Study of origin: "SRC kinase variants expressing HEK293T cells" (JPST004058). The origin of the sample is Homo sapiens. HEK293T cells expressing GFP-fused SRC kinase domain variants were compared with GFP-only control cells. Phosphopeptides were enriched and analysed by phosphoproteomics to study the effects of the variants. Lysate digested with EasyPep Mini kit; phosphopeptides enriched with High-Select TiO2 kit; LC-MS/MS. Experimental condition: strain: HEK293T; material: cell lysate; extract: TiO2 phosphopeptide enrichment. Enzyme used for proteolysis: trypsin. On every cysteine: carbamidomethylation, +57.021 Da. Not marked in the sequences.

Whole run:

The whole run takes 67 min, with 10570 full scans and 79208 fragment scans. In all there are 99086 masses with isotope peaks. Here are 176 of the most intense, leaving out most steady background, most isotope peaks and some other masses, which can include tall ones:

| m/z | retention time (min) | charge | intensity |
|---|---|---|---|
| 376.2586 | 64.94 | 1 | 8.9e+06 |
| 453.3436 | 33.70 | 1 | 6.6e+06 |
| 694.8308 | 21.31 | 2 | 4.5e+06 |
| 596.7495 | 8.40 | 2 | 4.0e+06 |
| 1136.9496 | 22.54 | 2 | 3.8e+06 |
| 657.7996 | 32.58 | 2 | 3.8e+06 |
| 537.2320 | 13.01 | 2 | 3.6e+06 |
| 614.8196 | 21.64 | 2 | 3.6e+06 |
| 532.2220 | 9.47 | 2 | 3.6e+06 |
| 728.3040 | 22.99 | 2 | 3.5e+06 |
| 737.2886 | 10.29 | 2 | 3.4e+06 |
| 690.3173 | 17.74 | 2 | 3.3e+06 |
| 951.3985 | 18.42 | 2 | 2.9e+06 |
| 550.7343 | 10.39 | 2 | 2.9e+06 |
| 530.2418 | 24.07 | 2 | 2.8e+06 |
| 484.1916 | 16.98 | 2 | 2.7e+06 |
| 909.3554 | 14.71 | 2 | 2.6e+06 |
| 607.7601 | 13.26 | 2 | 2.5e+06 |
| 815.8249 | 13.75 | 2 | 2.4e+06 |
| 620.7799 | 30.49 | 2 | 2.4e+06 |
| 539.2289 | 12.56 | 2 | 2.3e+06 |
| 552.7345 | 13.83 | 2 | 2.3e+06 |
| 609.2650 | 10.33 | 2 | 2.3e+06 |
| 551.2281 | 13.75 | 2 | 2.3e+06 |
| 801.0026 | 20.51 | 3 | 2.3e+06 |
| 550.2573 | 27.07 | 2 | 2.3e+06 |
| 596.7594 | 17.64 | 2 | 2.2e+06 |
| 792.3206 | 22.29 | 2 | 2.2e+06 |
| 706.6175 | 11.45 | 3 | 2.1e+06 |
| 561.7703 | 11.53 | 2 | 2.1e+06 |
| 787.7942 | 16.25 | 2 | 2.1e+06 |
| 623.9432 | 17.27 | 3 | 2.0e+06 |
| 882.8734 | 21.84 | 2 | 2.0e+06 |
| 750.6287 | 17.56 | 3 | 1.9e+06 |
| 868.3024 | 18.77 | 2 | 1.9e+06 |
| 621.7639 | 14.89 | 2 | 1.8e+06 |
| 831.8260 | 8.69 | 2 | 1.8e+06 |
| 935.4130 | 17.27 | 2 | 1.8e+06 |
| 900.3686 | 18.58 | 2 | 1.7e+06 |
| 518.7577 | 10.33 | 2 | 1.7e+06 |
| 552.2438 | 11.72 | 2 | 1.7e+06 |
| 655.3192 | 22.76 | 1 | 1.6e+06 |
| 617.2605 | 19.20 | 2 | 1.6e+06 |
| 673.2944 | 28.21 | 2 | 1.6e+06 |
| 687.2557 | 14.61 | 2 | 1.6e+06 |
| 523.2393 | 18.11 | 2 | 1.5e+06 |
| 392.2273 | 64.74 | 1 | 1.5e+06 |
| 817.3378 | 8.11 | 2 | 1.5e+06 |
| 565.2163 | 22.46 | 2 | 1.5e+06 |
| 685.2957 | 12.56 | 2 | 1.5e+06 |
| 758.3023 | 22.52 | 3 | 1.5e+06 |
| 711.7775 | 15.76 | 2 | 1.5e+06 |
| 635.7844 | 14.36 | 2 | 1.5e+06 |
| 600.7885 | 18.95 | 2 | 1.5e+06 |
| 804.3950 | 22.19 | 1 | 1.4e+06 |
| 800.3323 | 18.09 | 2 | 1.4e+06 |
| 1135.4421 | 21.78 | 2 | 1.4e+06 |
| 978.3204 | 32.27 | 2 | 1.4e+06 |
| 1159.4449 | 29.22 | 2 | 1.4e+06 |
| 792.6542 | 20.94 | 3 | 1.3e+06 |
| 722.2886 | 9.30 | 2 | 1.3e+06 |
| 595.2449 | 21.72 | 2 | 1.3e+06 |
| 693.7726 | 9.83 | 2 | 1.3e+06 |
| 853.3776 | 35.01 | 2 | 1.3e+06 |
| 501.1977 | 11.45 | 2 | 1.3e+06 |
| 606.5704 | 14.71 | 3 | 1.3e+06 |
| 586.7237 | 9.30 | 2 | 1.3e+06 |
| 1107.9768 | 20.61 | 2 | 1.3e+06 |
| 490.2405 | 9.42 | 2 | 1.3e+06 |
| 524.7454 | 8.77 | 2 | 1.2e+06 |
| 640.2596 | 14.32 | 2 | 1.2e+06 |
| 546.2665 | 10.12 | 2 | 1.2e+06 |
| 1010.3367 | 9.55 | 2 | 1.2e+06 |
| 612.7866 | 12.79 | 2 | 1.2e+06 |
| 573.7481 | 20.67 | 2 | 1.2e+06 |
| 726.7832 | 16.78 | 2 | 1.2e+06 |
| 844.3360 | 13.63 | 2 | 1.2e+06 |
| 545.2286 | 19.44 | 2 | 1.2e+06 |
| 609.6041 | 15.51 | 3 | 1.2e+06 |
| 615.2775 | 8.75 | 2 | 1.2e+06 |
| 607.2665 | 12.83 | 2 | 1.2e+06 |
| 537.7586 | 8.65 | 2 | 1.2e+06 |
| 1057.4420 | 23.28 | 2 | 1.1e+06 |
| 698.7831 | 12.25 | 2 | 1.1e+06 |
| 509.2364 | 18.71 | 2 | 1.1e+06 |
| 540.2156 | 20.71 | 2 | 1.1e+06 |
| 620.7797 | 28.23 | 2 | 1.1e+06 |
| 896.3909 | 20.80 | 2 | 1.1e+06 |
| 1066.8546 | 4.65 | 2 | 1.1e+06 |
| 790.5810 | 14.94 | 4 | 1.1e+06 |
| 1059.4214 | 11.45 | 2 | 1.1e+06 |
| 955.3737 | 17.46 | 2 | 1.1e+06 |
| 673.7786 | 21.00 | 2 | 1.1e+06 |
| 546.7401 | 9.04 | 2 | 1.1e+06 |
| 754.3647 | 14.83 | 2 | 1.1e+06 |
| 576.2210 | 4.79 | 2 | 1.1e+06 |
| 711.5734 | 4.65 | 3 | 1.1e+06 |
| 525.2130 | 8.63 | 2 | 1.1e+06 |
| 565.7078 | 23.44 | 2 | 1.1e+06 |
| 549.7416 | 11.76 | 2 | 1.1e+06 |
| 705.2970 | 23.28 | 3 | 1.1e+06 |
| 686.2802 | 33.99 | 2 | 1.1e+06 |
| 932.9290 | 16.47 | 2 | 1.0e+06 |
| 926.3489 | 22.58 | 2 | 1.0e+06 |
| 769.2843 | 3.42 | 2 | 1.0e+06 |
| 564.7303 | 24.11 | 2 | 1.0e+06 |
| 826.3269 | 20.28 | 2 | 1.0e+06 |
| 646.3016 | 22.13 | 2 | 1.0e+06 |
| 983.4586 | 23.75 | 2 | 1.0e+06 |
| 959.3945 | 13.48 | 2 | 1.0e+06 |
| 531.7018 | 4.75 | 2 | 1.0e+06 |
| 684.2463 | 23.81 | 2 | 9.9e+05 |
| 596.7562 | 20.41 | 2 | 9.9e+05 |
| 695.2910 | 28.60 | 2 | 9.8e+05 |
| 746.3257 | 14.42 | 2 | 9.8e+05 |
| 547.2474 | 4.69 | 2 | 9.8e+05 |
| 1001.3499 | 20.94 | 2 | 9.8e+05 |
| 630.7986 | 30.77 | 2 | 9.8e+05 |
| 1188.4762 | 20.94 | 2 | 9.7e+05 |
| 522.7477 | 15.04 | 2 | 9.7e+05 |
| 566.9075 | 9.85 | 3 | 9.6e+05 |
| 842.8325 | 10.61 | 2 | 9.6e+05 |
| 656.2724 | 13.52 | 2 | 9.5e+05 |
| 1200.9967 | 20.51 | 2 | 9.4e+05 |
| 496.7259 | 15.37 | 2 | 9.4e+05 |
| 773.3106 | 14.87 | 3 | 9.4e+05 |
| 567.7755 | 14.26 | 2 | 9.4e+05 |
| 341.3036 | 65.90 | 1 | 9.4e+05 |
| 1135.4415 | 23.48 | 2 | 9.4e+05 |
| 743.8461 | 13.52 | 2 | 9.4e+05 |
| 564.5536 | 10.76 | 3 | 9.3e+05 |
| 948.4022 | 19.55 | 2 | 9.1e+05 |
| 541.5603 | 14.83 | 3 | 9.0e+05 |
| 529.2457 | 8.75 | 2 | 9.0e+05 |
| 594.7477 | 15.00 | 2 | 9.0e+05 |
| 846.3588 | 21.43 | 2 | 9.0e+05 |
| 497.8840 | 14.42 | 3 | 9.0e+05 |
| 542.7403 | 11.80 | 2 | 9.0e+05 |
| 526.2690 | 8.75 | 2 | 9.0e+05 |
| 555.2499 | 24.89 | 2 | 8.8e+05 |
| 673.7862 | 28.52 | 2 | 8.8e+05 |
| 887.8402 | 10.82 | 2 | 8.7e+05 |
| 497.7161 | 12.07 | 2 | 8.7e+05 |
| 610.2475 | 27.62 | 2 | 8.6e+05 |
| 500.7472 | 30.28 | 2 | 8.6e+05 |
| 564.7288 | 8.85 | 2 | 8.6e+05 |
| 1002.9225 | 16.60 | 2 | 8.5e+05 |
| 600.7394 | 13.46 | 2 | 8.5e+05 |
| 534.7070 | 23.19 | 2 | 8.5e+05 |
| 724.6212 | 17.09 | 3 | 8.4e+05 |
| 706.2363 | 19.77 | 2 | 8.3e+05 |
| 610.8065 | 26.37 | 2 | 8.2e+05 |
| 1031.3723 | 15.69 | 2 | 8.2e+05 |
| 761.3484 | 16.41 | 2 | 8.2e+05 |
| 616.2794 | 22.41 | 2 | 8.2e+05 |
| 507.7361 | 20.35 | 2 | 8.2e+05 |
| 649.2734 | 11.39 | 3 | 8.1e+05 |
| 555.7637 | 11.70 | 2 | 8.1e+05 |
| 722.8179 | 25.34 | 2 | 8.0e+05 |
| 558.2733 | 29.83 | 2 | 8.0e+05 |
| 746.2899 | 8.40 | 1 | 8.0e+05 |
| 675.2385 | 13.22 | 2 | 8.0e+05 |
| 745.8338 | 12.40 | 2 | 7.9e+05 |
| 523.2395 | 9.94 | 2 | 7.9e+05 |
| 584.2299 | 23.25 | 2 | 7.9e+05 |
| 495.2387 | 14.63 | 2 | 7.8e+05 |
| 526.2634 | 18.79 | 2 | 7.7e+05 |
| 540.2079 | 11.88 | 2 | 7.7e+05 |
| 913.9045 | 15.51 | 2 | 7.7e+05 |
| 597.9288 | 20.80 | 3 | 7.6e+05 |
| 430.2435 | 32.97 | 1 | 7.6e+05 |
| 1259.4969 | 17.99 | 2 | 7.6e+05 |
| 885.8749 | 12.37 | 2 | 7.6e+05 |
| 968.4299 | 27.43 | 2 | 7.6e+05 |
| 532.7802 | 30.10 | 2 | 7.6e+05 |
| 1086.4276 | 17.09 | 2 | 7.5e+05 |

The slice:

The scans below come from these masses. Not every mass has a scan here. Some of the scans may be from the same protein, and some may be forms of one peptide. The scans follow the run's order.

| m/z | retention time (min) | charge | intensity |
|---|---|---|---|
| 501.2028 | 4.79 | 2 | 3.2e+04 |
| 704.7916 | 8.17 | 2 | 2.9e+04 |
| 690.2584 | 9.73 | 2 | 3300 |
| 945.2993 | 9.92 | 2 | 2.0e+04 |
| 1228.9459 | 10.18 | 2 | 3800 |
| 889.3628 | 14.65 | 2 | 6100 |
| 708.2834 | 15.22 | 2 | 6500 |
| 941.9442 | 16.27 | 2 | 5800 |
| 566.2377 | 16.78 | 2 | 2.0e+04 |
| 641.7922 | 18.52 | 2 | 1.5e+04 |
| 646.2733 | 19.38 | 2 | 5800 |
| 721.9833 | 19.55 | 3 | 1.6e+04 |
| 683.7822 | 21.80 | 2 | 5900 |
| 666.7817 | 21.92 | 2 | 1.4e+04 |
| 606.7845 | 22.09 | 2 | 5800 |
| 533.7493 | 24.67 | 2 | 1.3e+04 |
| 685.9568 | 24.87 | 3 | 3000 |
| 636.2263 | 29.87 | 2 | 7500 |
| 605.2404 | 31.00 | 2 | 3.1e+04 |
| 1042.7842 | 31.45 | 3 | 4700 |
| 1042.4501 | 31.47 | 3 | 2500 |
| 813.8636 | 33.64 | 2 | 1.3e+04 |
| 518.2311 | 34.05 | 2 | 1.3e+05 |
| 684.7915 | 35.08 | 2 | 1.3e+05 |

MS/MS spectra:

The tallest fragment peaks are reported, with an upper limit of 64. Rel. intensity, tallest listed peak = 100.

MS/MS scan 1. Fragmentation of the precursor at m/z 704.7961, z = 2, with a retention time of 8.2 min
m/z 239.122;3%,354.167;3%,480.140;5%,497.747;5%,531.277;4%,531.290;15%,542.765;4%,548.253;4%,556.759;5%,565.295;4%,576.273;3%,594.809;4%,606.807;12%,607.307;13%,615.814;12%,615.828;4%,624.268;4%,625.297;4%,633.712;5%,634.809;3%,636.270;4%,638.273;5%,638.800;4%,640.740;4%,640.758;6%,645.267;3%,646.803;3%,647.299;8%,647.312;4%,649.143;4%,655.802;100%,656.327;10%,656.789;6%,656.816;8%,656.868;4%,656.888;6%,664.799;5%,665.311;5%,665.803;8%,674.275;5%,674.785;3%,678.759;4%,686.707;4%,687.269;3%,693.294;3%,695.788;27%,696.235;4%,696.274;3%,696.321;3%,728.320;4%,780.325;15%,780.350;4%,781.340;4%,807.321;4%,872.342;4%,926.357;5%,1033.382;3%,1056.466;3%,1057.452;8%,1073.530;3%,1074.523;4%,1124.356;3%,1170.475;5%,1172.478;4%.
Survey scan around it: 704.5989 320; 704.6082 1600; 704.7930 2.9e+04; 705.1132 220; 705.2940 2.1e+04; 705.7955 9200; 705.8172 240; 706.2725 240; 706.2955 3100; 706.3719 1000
Peptide call: HTNPSSSS[+79.9663]PGTRT
How sure: 85%
Alternatives: HTNPSSS[+79.9663]SPGTRT (10%)
Positional isomers that this scan does not fully resolve.
From: Transforming growth factor-beta receptor-associated protein 1 (TGFBRAP1, Q8WUH2)
Explained peaks (best match):
  531.29 y5
  624.27 b6
  636.27 y12++
  645.27 b12++
  655.80 parent-H3PO4++
  693.29 b7-H2O
  695.79 parent-H2O++
  696.27 parent-NH3++
  780.33 b8-H3PO4
  872.34 y8
  1170.48 y11

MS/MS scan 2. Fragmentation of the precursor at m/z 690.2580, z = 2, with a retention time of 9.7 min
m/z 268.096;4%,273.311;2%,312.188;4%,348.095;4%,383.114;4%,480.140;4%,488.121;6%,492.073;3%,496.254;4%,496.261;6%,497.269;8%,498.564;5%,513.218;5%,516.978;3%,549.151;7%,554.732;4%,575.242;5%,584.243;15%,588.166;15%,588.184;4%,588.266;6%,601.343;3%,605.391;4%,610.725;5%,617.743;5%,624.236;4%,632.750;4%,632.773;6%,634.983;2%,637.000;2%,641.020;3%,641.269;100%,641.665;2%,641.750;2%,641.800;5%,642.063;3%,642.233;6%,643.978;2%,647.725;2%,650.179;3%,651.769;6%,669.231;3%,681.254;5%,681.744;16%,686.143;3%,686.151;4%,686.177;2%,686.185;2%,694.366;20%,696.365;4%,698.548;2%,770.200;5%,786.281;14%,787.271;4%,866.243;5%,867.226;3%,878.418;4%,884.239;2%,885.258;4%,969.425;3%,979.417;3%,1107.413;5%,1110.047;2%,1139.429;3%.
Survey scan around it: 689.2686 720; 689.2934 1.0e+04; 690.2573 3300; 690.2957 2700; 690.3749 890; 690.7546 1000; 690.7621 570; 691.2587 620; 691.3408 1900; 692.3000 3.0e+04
Peptide call: NS[+79.9663]ECDPTPSHR
How sure: 99%
Alternatives: nothing close
From: Fanconi anemia group D2 protein (FANCD2, Q9BXW9)
Explained peaks:
  496.26 y4
  584.24 y10-H3PO4++
  624.24 y10-H2O++
  641.27 parent-H3PO4++
  681.25 parent-H2O++
  681.74 parent-NH3++
  686.15 b5
  694.37 y6
  786.28 b7-H3PO4
  866.24 b7-H2O
  867.23 b7-NH3
  969.43 y8
  1107.41 b10-H3PO4

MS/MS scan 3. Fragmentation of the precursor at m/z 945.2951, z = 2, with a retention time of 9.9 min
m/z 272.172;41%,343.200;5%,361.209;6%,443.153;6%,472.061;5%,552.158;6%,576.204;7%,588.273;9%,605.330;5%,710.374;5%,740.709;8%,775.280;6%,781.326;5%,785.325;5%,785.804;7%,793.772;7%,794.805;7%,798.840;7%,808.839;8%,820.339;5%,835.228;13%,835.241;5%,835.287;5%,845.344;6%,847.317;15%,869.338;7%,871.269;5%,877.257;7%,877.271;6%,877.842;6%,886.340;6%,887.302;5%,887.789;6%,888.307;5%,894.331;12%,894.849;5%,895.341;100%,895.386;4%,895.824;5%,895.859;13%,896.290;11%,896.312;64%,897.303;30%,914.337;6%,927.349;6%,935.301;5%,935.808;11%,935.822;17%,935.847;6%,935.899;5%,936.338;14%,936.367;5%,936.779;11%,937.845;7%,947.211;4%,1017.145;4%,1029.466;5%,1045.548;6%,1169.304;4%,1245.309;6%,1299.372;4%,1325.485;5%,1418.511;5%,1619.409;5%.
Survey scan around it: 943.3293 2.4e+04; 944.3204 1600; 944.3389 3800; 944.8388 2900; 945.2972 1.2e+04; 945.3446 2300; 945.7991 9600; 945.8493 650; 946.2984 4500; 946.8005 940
Peptide call: none found

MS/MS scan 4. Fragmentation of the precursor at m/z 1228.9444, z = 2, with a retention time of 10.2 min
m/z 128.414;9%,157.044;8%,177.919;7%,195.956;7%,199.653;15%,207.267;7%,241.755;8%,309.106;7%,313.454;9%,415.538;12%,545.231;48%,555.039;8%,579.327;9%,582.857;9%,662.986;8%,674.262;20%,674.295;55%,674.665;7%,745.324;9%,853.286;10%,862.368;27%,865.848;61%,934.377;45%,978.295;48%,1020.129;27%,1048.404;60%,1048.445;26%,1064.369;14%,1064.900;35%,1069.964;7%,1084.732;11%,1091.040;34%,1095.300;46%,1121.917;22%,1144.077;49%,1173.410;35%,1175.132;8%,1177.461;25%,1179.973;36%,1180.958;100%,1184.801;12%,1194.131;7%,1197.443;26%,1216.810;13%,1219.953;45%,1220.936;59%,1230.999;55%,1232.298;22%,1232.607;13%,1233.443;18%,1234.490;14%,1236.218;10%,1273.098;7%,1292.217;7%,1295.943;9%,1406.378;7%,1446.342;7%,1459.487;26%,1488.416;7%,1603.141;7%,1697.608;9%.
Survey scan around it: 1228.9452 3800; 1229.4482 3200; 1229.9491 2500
Peptide call: SQNSQESTADESEDDM[+15.9949]SSQAS[+79.9663]K
How sure: 45%
Alternatives: SQNSQESTADESEDDM[+15.9949]SS[+79.9663]QASK (25%); SQNSQESTADESEDDM[+15.9949]S[+79.9663]SQASK (15%)
Positional isomers that this scan does not fully resolve.
From: Fanconi anemia group D2 protein (FANCD2, Q9BXW9)
Explained peaks (best match):
  545.23 b5
  674.26 b6
  862.37 b8
  1048.40 b10
  1064.37 y9
  1177.46 b11
  1179.97 parent-H3PO4++
  1219.95 parent-H2O++

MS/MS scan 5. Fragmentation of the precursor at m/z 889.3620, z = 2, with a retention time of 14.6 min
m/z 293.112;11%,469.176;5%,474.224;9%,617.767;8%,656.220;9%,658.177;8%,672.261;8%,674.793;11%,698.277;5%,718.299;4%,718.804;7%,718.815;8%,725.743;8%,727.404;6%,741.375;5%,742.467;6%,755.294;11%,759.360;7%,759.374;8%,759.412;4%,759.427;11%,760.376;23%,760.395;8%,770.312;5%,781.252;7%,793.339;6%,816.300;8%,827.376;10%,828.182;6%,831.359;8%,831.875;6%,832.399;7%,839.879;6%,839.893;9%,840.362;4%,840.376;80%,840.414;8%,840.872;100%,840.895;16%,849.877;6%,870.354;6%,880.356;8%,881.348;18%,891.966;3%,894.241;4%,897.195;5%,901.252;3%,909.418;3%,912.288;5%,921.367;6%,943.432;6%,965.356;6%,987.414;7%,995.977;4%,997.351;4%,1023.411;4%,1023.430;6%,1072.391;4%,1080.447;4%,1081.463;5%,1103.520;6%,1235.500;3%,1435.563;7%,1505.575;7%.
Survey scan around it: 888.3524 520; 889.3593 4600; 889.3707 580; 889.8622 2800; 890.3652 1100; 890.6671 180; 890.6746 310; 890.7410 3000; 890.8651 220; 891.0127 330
Peptide call: [+42.0106]-ANDSGGPGGPS[+79.9663]PSERDR
How sure: 85%
Alternatives: nothing close
From: Egl nine homolog 1 (EGLN1, Q9GZT9)
Explained peaks:
  469.18 b5-H2O
  617.77 y11++
  674.79 y13++
  698.28 b8
  718.30 y14++
  718.80 y14++ isotope
  741.38 y6-H2O
  755.29 b9
  759.37 y6
  840.38 parent-H3PO4++
  840.87 parent-H3PO4++ isotope
  880.36 parent-H2O++
  921.37 b11-H3PO4
  1023.43 y8
  1080.45 y9

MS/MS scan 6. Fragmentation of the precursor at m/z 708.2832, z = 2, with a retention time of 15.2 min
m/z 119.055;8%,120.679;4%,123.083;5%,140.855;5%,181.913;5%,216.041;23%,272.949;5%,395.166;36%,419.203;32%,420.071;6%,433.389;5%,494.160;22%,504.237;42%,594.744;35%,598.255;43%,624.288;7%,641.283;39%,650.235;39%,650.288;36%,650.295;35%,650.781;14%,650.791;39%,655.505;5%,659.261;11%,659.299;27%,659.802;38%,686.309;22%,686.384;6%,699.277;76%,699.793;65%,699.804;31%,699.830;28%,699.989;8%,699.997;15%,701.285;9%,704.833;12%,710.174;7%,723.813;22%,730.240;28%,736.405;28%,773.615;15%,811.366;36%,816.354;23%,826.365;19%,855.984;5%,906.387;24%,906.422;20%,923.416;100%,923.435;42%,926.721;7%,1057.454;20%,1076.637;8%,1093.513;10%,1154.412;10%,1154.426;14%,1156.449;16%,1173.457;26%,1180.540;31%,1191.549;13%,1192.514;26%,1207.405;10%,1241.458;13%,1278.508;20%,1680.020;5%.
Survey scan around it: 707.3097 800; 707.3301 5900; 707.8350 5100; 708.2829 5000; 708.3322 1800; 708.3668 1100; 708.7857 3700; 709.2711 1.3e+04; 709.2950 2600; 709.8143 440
Peptide call: HSST[+79.9663]PNSSEFSR
How sure: 40%
Alternatives: HS[+79.9663]STPNSSEFSR (35%); HSS[+79.9663]TPNSSEFSR (10%)
Positional isomers that this scan does not fully resolve.
From: Protein SREK1IP1 (SREK1IP1, Q8N9Q2)
Explained peaks (best match):
  395.17 b4-H3PO4
  659.30 parent-H3PO4++
  659.80 parent-H3PO4++ isotope
  699.28 parent-H2O++
  826.37 y7
  906.39 y8-NH3
  923.42 y8
  1154.41 b10
  1173.46 y10-H2O
  1180.54 y11-H3PO4
  1241.46 b11
  1278.51 y11

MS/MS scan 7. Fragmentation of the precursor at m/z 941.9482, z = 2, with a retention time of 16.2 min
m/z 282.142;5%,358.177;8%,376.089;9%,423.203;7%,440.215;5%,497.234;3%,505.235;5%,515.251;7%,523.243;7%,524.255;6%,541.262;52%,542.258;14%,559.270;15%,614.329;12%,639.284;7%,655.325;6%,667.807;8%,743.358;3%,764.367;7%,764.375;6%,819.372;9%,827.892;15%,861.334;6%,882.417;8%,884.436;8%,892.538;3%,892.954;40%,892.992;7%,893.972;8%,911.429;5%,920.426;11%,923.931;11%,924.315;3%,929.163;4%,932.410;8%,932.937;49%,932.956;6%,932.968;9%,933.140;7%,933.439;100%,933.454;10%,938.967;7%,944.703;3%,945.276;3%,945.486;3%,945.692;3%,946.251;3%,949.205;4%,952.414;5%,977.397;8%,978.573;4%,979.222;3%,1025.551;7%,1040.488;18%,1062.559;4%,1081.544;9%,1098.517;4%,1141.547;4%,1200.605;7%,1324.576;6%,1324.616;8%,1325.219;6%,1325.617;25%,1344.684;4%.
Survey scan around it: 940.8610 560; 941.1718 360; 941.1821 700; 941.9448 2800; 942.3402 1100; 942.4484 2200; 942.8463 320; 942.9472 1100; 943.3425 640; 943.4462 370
Peptide call: EVQTTPSTASNKVS[+79.9663]PEK
How sure: 50%
Alternatives: EVQTTPSTAS[+79.9663]NKVSPEK (20%); EVQTTPST[+79.9663]ASNKVSPEK (15%); EVQTTPS[+79.9663]TASNKVSPEK (5%)
Positional isomers that this scan does not fully resolve.
From: Lysophosphatidylcholine acyltransferase 2 (LPCAT2, Q7L5N7)
Explained peaks (best match):
  440.22 b4-H2O
  541.26 b5-H2O
  559.27 b5
  639.28 y5
  743.36 b7
  819.37 y15-NH3++
  827.89 y15++
  892.95 parent-H3PO4++
  932.94 parent-H2O++
  933.44 parent-NH3++
  1098.52 b11-H2O
  1324.62 y12

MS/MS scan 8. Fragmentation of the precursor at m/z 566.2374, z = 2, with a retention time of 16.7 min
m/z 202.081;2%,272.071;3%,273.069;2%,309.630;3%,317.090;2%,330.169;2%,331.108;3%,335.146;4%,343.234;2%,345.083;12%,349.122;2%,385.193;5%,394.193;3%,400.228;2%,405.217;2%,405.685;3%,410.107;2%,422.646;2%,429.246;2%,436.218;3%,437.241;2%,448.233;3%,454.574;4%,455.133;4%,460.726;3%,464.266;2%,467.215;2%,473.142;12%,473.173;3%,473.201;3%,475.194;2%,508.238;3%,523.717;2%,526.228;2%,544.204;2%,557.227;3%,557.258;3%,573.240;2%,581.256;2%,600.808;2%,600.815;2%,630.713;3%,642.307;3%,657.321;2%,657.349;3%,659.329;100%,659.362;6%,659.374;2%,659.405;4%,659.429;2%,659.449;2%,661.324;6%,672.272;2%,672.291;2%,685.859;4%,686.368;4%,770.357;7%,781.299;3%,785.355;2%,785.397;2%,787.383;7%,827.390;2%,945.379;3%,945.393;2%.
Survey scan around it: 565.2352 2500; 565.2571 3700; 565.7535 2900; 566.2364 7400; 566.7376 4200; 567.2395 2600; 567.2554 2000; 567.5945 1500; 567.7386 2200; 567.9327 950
Peptide call: Y[+79.9663]TQPNICR
How sure: 98%
Alternatives: nothing close
From: DNA replication licensing factor MCM6 (MCM6, Q14566)
Explained peaks:
  317.09 a2
  330.17 y5++
  335.15 y2
  345.08 b2
  394.19 y6++
  448.23 y3
  455.13 b3-H2O
  473.14 b3
  557.23 parent-H2O++
  642.31 y5-NH3
  659.33 y5
  770.36 y6-NH3
  787.38 y6

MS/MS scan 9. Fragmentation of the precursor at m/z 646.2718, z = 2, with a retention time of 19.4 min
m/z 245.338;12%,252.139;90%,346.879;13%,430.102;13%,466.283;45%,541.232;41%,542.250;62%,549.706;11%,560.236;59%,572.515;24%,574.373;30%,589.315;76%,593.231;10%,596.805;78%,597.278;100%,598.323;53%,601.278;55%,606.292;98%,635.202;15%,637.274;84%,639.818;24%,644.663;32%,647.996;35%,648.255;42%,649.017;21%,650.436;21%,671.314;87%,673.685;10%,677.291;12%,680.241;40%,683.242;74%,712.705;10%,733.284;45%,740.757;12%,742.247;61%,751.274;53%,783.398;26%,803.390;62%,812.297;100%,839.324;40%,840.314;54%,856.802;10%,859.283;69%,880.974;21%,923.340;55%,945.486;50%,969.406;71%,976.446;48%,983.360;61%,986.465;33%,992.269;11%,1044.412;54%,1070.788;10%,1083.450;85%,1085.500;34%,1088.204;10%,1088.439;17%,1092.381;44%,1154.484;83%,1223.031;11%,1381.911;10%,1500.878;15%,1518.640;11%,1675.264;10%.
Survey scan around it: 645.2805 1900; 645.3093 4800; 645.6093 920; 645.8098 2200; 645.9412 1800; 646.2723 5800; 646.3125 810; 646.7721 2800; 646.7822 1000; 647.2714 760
Peptide call: HADY[+79.9663]IASYGSK
How sure: 85%
Alternatives: nothing close
From: Geranylgeranyl transferase type-2 subunit beta (RABGGTB, P53611)
Explained peaks:
  430.10 int ADY[+79.9663]
  597.28 parent-H3PO4++
  637.27 parent-H2O++
  680.24 b5
  733.28 b6-H2O
  751.27 b6
  983.36 b8-H2O
  1083.45 y9
  1154.48 y10

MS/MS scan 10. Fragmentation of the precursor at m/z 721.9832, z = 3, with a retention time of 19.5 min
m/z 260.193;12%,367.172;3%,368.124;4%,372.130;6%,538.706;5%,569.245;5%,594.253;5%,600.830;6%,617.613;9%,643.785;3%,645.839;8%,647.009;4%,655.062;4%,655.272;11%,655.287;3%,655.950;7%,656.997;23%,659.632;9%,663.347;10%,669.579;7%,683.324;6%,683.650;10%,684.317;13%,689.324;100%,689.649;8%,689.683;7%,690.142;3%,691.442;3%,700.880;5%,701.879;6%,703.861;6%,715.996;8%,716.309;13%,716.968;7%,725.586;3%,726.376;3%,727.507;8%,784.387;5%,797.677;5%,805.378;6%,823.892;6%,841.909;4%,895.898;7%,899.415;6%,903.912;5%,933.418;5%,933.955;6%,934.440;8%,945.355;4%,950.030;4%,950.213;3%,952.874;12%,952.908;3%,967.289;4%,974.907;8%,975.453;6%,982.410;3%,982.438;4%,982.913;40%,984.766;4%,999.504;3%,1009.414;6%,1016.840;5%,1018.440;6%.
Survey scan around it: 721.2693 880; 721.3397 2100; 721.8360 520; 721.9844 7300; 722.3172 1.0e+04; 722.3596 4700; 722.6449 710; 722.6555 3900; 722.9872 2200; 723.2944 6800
Peptide call: TVS[+79.9663]DNSLS[+79.9663]NSRGEGKPDLK
How sure: 45%
Alternatives: TVS[+79.9663]DNSLSNS[+79.9663]RGEGKPDLK (20%); TVS[+79.9663]DNS[+79.9663]LSNSRGEGKPDLK (15%)
Positional isomers that this scan does not fully resolve.
From: Formin-binding protein 1 (FNBP1, Q96RU3), if the peptide is right
Explained peaks (best match):
  260.19 y2
  368.12 b3
  600.83 y11++
  655.27 y17+++
  684.32 y12++
  689.32 parent-H3PO4+++
  716.31 parent-NH3+++
  784.39 y14++
  933.42 y17-H3PO4++
  952.87 b17++
  982.41 y17++
  1009.41 b18++

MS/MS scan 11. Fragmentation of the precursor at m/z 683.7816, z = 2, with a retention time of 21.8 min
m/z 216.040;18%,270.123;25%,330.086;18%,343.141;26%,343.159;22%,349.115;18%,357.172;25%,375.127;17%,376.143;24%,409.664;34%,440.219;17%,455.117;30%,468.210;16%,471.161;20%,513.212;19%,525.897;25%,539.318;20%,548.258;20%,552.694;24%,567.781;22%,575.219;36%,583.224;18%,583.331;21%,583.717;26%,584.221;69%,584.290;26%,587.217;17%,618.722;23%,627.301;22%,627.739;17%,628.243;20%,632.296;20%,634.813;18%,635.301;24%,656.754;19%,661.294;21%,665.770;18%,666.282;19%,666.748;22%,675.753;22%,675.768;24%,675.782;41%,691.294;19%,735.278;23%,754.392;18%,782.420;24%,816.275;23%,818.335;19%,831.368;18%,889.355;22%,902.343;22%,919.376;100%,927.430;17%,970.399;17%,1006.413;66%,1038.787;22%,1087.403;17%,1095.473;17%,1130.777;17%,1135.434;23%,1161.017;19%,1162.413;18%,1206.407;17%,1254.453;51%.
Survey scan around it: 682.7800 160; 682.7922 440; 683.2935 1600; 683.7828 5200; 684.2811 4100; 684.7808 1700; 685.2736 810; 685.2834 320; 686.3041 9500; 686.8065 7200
Peptide call: LSCSTWNY[+79.9663]QK
How sure: 90%
Alternatives: nothing close
From: WD repeat-containing protein 36 (WDR36, Q8NI36)
Explained peaks:
  343.14 b3-H2O
  409.66 y5++
  575.22 y8-NH3++
  583.72 y8++
  618.72 y9-NH3++
  818.34 y5
  902.34 y6-NH3
  919.38 y6
  1006.41 y7

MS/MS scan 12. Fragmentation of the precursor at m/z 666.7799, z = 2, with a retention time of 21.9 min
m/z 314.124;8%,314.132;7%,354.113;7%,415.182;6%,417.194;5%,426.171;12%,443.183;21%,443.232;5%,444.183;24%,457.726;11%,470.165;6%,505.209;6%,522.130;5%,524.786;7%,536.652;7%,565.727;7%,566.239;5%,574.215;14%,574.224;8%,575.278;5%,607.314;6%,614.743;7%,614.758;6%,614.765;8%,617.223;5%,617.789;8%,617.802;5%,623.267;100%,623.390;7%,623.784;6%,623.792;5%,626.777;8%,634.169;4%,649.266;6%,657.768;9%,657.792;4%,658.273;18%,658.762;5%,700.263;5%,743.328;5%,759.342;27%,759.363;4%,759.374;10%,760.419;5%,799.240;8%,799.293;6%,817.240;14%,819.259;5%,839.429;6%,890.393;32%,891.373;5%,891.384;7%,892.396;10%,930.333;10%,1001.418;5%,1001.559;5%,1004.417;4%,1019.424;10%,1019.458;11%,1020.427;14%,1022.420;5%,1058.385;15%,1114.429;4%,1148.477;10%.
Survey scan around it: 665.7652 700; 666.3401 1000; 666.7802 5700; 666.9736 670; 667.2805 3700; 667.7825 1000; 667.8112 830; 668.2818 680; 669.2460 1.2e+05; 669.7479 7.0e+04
Peptide call: SPEEMY[+79.9663]IQQK
How sure: 99%
Alternatives: nothing close
From: Beta-catenin-interacting protein 1 (CTNNBIP1, Q9NSA3)
Explained peaks:
  314.13 b3
  415.18 a4
  443.18 b4
  565.73 y8-H2O++
  574.22 b5
  614.76 y9-NH3++
  617.79 parent-H3PO4++
  623.27 y9++
  657.77 parent-H2O++
  658.27 parent-NH3++
  759.34 y5
  799.24 b6-H2O
  817.24 b6
  890.39 y6
  930.33 b7
  1001.42 y7-H2O
  1019.42 y7
  1058.39 b8
  1148.48 y8

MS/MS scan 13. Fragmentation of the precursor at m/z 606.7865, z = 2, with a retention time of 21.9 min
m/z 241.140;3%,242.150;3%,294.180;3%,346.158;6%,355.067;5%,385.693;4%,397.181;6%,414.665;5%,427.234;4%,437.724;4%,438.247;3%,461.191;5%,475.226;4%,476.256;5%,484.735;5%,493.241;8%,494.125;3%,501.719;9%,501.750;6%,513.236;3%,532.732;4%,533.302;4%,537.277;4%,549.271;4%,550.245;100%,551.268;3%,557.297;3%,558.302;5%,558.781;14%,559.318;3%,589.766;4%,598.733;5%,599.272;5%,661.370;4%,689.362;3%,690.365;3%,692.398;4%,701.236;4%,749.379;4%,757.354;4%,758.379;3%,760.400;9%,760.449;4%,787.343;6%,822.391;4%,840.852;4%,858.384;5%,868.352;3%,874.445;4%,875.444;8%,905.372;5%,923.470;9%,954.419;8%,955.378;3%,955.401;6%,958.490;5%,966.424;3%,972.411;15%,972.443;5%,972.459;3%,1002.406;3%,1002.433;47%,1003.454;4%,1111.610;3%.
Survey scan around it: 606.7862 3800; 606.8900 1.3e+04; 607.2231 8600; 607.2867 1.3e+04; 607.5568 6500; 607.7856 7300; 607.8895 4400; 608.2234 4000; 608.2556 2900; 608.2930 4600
Peptide call: LPPEY[+79.9663]ASTVR
How sure: 90%
Alternatives: nothing close
From: Transcription initiation factor TFIID subunit 7 (TAF7, Q15545)
Explained peaks:
  501.72 y8++
  533.30 y5
  550.25 y9++
  905.37 y7
  1002.43 y8

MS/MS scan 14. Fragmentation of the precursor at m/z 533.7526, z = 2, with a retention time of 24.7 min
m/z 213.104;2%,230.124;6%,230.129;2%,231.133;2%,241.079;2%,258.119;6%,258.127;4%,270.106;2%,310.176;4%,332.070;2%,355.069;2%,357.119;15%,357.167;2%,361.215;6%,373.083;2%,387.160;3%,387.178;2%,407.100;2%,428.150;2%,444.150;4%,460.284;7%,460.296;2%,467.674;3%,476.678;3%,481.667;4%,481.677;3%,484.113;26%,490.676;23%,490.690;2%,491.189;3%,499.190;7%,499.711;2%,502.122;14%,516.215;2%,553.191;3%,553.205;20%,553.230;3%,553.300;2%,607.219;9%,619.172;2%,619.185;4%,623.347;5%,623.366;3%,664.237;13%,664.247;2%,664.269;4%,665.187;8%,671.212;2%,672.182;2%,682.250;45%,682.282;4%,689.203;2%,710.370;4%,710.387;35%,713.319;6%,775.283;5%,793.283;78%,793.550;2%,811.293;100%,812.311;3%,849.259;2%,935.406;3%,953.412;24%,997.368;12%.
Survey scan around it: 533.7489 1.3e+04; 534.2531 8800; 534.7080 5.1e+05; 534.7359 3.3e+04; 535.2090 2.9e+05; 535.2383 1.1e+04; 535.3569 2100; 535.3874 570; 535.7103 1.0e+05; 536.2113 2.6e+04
Peptide call: IY[+79.9663]SYVVSR
How sure: 99%
Alternatives: nothing close
From: FAS-associated factor 2 (FAF2, Q96CS3)
Explained peaks:
  357.12 b2
  361.22 y3
  444.15 b3
  460.28 y4
  607.22 b4
  623.35 y5
  710.39 y6
  935.41 y7-H2O
  953.41 y7

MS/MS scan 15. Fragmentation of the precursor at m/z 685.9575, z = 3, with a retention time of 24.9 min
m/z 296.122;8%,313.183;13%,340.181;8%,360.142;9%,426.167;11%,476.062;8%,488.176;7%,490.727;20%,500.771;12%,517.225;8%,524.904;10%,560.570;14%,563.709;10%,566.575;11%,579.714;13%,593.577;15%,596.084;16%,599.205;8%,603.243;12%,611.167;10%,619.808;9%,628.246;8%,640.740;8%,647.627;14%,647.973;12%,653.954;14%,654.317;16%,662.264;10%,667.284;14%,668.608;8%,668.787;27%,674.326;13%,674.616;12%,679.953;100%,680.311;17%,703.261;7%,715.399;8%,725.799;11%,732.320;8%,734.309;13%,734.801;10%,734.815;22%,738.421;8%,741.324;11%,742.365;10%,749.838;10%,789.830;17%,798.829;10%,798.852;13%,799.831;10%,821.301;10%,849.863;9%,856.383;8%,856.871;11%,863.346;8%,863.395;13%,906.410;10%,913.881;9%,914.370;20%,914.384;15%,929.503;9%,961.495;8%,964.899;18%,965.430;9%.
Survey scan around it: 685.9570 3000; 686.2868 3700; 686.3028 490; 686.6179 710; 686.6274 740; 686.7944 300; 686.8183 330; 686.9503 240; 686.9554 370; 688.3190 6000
Peptide call: QTETEMLY[+79.9663]GSAPRT[+79.9663]PSK
How sure: 45%
Alternatives: QTETEMLY[+79.9663]GSAPRTPS[+79.9663]K (40%)
Positional isomers that this scan does not fully resolve.
From: Protein regulator of cytokinesis 1 (PRC1, O43663)
Explained peaks (best match):
  313.18 y3-H2O
  360.14 int ETE
  490.73 y9++
  566.58 y14+++
  603.24 y10-H2O++
  619.81 y11-H3PO4++
  668.79 y11++
  679.95 parent-H2O+++
  703.26 b6-NH3
  725.80 y12-NH3++
  734.31 y12++
  734.82 y12++ isotope
  738.42 y7-H3PO4
  749.84 y13-H3PO4++
  789.83 y13-H2O++
  798.83 y13++
  863.35 b14++
  906.41 y8-NH3
  913.88 y15++
  914.38 y15++ isotope

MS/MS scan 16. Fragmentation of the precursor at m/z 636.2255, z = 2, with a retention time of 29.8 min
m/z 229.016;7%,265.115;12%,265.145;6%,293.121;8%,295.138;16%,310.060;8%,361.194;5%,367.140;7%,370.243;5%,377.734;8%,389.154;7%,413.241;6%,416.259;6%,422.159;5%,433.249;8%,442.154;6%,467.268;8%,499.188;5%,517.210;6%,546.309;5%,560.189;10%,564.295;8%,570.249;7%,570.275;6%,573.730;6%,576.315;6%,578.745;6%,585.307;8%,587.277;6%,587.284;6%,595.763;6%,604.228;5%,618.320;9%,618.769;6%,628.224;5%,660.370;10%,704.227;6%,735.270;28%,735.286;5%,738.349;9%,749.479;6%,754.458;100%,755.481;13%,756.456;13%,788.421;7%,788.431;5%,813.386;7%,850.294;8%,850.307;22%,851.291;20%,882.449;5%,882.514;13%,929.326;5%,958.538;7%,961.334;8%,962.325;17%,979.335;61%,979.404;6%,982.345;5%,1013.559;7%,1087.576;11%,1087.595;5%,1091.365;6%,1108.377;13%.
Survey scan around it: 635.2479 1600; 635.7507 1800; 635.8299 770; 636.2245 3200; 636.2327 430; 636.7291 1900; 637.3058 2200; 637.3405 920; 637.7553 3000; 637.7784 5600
Peptide call: YEEDMY[+79.9663]WR
How sure: 99%
Alternatives: nothing close
From: Zinc finger RNA-binding protein (ZFR, Q96KR1)
Explained peaks:
  265.12 a2
  361.19 y2
  422.16 b3
  604.23 y3
  735.27 y4
  850.29 y5
  961.33 y6-H2O
  962.33 y6-NH3
  979.34 y6
  1091.37 y7-NH3
  1108.38 y7

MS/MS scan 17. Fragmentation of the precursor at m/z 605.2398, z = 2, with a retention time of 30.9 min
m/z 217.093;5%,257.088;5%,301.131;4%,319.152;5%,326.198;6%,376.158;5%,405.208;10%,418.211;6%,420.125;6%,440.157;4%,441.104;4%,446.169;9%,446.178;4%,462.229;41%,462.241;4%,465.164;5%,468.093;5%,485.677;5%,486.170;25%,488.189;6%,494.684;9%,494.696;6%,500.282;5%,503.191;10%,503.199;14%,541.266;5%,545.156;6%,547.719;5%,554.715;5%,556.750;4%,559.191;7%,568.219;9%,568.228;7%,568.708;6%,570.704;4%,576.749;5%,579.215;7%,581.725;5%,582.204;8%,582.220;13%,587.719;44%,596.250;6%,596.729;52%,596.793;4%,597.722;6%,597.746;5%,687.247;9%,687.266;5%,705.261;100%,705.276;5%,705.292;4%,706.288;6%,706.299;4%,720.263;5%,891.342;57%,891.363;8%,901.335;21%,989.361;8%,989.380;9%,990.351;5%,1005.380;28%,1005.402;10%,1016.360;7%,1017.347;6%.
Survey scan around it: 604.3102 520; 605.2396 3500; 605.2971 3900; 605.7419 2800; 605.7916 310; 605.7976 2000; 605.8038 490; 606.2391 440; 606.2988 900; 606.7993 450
Peptide call: GFNWY[+79.9663]GTER
How sure: 99%
Alternatives: nothing close
From: Chromodomain-helicase-DNA-binding protein 1-like (CHD1L, Q86WJ1)
Explained peaks:
  301.13 b3-H2O
  405.21 y3
  446.17 y6++
  462.23 y4
  488.19 b4-NH3
  494.68 y7-NH3++
  503.19 y7++
  568.22 y8-NH3++
  596.73 parent-NH3++
  687.25 y5-H2O
  705.26 y5
  891.34 y6
  1005.38 y7
  1017.35 b8-H2O

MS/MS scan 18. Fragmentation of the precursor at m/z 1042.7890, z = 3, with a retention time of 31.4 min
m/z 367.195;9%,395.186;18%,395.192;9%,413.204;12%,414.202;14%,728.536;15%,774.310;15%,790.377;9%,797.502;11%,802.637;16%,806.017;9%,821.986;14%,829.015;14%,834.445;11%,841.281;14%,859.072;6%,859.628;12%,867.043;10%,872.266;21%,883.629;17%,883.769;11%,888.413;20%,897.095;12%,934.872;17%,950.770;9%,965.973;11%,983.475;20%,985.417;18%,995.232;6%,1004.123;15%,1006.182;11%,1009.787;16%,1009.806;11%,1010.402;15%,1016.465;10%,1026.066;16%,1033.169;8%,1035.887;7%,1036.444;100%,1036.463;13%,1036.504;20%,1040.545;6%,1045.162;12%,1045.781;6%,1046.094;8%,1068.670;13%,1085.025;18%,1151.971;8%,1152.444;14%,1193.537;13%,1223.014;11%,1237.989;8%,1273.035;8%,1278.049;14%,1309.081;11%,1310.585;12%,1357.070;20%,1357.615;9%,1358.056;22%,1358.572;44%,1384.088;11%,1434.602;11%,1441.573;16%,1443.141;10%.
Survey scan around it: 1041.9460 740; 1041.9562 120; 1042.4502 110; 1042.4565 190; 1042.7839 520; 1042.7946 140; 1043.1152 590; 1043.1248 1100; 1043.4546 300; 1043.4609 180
Peptide call: EPSVPASCAVSATYERS[+79.9663]PS[+79.9663]PAHLPDDPK isolated at M+1
How sure: 20%
Alternatives: EPSVPASCAVSATY[+79.9663]ERS[+79.9663]PSPAHLPDDPK isolated at M+1 (10%); EPSVPASCAVSATY[+79.9663]ERSPS[+79.9663]PAHLPDDPK isolated at M+1 (10%)
Positional isomers that this scan does not fully resolve.
From: La-related protein 4B (LARP4B, Q92615), if the peptide is right
Explained peaks (best match):
  395.19 b4-H2O
  413.20 b4
  934.87 y15++
  985.42 b18++
  1009.79 parent-H3PO4+++
  1036.44 parent-H2O+++
  1273.04 y22++
  1278.05 b23++
  1357.07 y24++
  1357.62 y25-H3PO4++
  1384.09 b25++
  1441.57 b26++

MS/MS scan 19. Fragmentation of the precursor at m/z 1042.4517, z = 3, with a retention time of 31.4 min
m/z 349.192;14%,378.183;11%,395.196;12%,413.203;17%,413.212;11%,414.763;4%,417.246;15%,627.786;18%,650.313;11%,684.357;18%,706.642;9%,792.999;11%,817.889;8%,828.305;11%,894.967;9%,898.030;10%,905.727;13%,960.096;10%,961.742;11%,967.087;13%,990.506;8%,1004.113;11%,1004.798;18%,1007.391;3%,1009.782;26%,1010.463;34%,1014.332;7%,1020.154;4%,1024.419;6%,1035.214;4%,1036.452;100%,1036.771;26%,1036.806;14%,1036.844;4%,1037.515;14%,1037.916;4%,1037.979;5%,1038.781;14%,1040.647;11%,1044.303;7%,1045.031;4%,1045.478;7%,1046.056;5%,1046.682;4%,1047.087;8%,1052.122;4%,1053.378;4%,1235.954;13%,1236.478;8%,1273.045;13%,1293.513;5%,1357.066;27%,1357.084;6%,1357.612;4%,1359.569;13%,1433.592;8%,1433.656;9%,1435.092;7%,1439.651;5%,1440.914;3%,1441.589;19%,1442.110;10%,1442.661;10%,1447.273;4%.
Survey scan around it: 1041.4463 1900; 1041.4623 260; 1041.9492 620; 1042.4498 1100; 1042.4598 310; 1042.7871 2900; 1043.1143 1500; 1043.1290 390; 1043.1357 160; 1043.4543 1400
Peptide call: EPSVPASCAVSATYERS[+79.9663]PS[+79.9663]PAHLPDDPK
How sure: 15%
Alternatives: EPSVPASCAVSATY[+79.9663]ERS[+79.9663]PSPAHLPDDPK (10%); EPSVPASCAVSATY[+79.9663]ERSPS[+79.9663]PAHLPDDPK (10%); EPSVPAS[+79.9663]CAVSATYERSPS[+79.9663]PAHLPDDPK (5%)
Positional isomers that this scan does not fully resolve.
From: La-related protein 4B (LARP4B, Q92615), if the peptide is right
Explained peaks (best match):
  395.20 b4-H2O
  413.20 b4
  650.31 b7-H2O
  684.36 y6
  967.09 y26+++
  1009.78 parent-H3PO4+++
  1036.45 parent-H2O+++
  1036.77 parent-NH3+++
  1357.07 y24++
  1357.61 y25-H3PO4++
  1441.59 b26++

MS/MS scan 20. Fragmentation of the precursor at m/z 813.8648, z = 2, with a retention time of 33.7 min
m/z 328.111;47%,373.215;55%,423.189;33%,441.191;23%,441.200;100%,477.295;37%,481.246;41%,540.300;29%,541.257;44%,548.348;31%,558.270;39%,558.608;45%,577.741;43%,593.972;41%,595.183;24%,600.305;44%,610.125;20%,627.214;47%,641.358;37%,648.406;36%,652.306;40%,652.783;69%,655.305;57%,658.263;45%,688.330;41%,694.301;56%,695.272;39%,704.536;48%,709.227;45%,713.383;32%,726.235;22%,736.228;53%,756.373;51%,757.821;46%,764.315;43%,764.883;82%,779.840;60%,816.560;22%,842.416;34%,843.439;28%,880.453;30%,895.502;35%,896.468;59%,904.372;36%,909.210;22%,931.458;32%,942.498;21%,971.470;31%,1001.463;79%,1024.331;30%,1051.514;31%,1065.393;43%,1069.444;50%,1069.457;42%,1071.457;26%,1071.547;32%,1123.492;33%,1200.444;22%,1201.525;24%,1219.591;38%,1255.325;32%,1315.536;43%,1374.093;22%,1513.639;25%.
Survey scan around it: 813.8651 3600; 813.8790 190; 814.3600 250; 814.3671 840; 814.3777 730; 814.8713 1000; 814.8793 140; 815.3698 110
Peptide call: IPTNDELLY[+79.9663]DPEK
How sure: 90%
Alternatives: nothing close
From: E2F-associated phosphoprotein (EAPP, Q56P03)
Explained peaks:
  541.26 b5
  764.88 parent-H3PO4++
  896.47 b8
  1069.44 y8-NH3
  1315.54 y10
  1513.64 y12

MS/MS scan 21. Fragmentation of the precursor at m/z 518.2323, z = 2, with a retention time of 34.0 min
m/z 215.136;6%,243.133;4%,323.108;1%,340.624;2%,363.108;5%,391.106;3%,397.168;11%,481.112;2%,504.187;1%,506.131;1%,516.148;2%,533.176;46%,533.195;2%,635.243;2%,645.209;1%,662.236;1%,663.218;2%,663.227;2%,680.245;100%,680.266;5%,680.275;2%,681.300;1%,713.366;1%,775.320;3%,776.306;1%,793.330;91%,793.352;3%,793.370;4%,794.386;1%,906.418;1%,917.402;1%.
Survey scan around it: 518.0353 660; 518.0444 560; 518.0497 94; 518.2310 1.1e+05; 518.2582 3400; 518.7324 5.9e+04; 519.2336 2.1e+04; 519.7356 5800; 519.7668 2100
Peptide call: EILFY[+79.9663]DR
How sure: 99%
Alternatives: nothing close
From: RNA cytosine C(5)-methyltransferase NSUN2 (NSUN2, Q08J23)
Explained peaks:
  215.14 a2
  243.13 b2
  340.62 y4++
  363.11 int FY[+79.9663]-CO
  391.11 int FY[+79.9663]
  397.17 y5++
  504.19 int LFY[+79.9663]
  506.13 int FY[+79.9663]D
  516.15 y3-NH3
  533.18 y3
  662.24 y4-H2O
  663.22 y4-NH3
  680.25 y4
  775.32 y5-H2O
  776.31 y5-NH3
  793.33 y5
  906.42 y6

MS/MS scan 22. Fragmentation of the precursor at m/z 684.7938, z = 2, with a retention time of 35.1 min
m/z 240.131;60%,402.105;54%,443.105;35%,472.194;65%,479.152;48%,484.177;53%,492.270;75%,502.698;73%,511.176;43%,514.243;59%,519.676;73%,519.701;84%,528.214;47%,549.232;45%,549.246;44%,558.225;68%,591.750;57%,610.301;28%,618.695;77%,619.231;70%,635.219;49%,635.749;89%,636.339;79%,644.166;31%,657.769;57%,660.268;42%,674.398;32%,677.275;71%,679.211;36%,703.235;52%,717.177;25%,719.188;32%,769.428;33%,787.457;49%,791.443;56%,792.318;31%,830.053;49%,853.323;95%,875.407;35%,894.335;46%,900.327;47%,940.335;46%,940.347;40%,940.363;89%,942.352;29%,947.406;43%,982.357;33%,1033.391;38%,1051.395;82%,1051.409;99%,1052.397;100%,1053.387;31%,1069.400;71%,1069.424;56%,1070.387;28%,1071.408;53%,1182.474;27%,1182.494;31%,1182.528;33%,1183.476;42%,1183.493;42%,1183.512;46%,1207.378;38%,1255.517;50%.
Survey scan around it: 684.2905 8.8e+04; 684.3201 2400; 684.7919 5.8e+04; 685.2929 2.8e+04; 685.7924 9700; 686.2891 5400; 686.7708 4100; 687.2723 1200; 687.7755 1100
Peptide call: not identified

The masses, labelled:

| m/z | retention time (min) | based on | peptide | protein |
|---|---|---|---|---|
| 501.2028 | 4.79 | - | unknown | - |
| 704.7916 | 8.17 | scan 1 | HTNPSSSS[+79.9663]PGTRT (site uncertain) | TGFBRAP1 |
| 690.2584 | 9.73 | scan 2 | NS[+79.9663]ECDPTPSHR | FANCD2 |
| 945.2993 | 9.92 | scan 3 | unknown | - |
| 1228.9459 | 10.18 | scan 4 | SQNSQESTADESEDDM[+15.9949]SSQAS[+79.9663]K (site uncertain) | FANCD2 |
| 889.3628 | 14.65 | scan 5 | [+42.0106]-ANDSGGPGGPS[+79.9663]PSERDR | EGLN1 |
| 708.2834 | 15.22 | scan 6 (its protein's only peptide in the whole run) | HSST[+79.9663]PNSSEFSR (site uncertain) | SREK1IP1 (rests on one peptide) |
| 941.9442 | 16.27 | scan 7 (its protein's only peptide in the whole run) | EVQTTPSTASNKVS[+79.9663]PEK (site uncertain) | LPCAT2 (rests on one peptide) |
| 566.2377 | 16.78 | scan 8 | Y[+79.9663]TQPNICR | MCM6 |
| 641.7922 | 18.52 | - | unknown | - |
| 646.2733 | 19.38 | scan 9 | HADY[+79.9663]IASYGSK | RABGGTB |
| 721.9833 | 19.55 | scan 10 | TVS[+79.9663]DNSLS[+79.9663]NSRGEGKPDLK (only a guess) | FNBP1, if the peptide is right |
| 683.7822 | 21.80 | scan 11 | LSCSTWNY[+79.9663]QK | WDR36 |
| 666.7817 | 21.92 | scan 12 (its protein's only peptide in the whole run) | SPEEMY[+79.9663]IQQK | CTNNBIP1 (rests on one peptide) |
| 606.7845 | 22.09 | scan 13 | LPPEY[+79.9663]ASTVR | TAF7 |
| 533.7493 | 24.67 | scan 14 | IY[+79.9663]SYVVSR | FAF2 |
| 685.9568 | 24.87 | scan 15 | QTETEMLY[+79.9663]GSAPRT[+79.9663]PSK (site uncertain) | PRC1 |
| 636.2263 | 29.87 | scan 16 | YEEDMY[+79.9663]WR | ZFR |
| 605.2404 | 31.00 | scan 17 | GFNWY[+79.9663]GTER | CHD1L |
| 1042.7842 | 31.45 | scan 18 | EPSVPASCAVSATYERS[+79.9663]PS[+79.9663]PAHLPDDPK isolated at M+1 (only a guess) | LARP4B, if the peptide is right |
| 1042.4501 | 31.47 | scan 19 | EPSVPASCAVSATYERS[+79.9663]PS[+79.9663]PAHLPDDPK (only a guess) | LARP4B, if the peptide is right |
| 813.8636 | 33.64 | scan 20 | IPTNDELLY[+79.9663]DPEK | EAPP |
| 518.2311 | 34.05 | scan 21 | EILFY[+79.9663]DR | NSUN2 |
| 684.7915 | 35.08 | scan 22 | unknown | - |

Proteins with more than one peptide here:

- Scans 2 and 4: 2 peptides of Fanconi anemia group D2 protein (FANCD2, Q9BXW9). These scans cover residues 890-900 and 1401-1422 of its 1451 residues.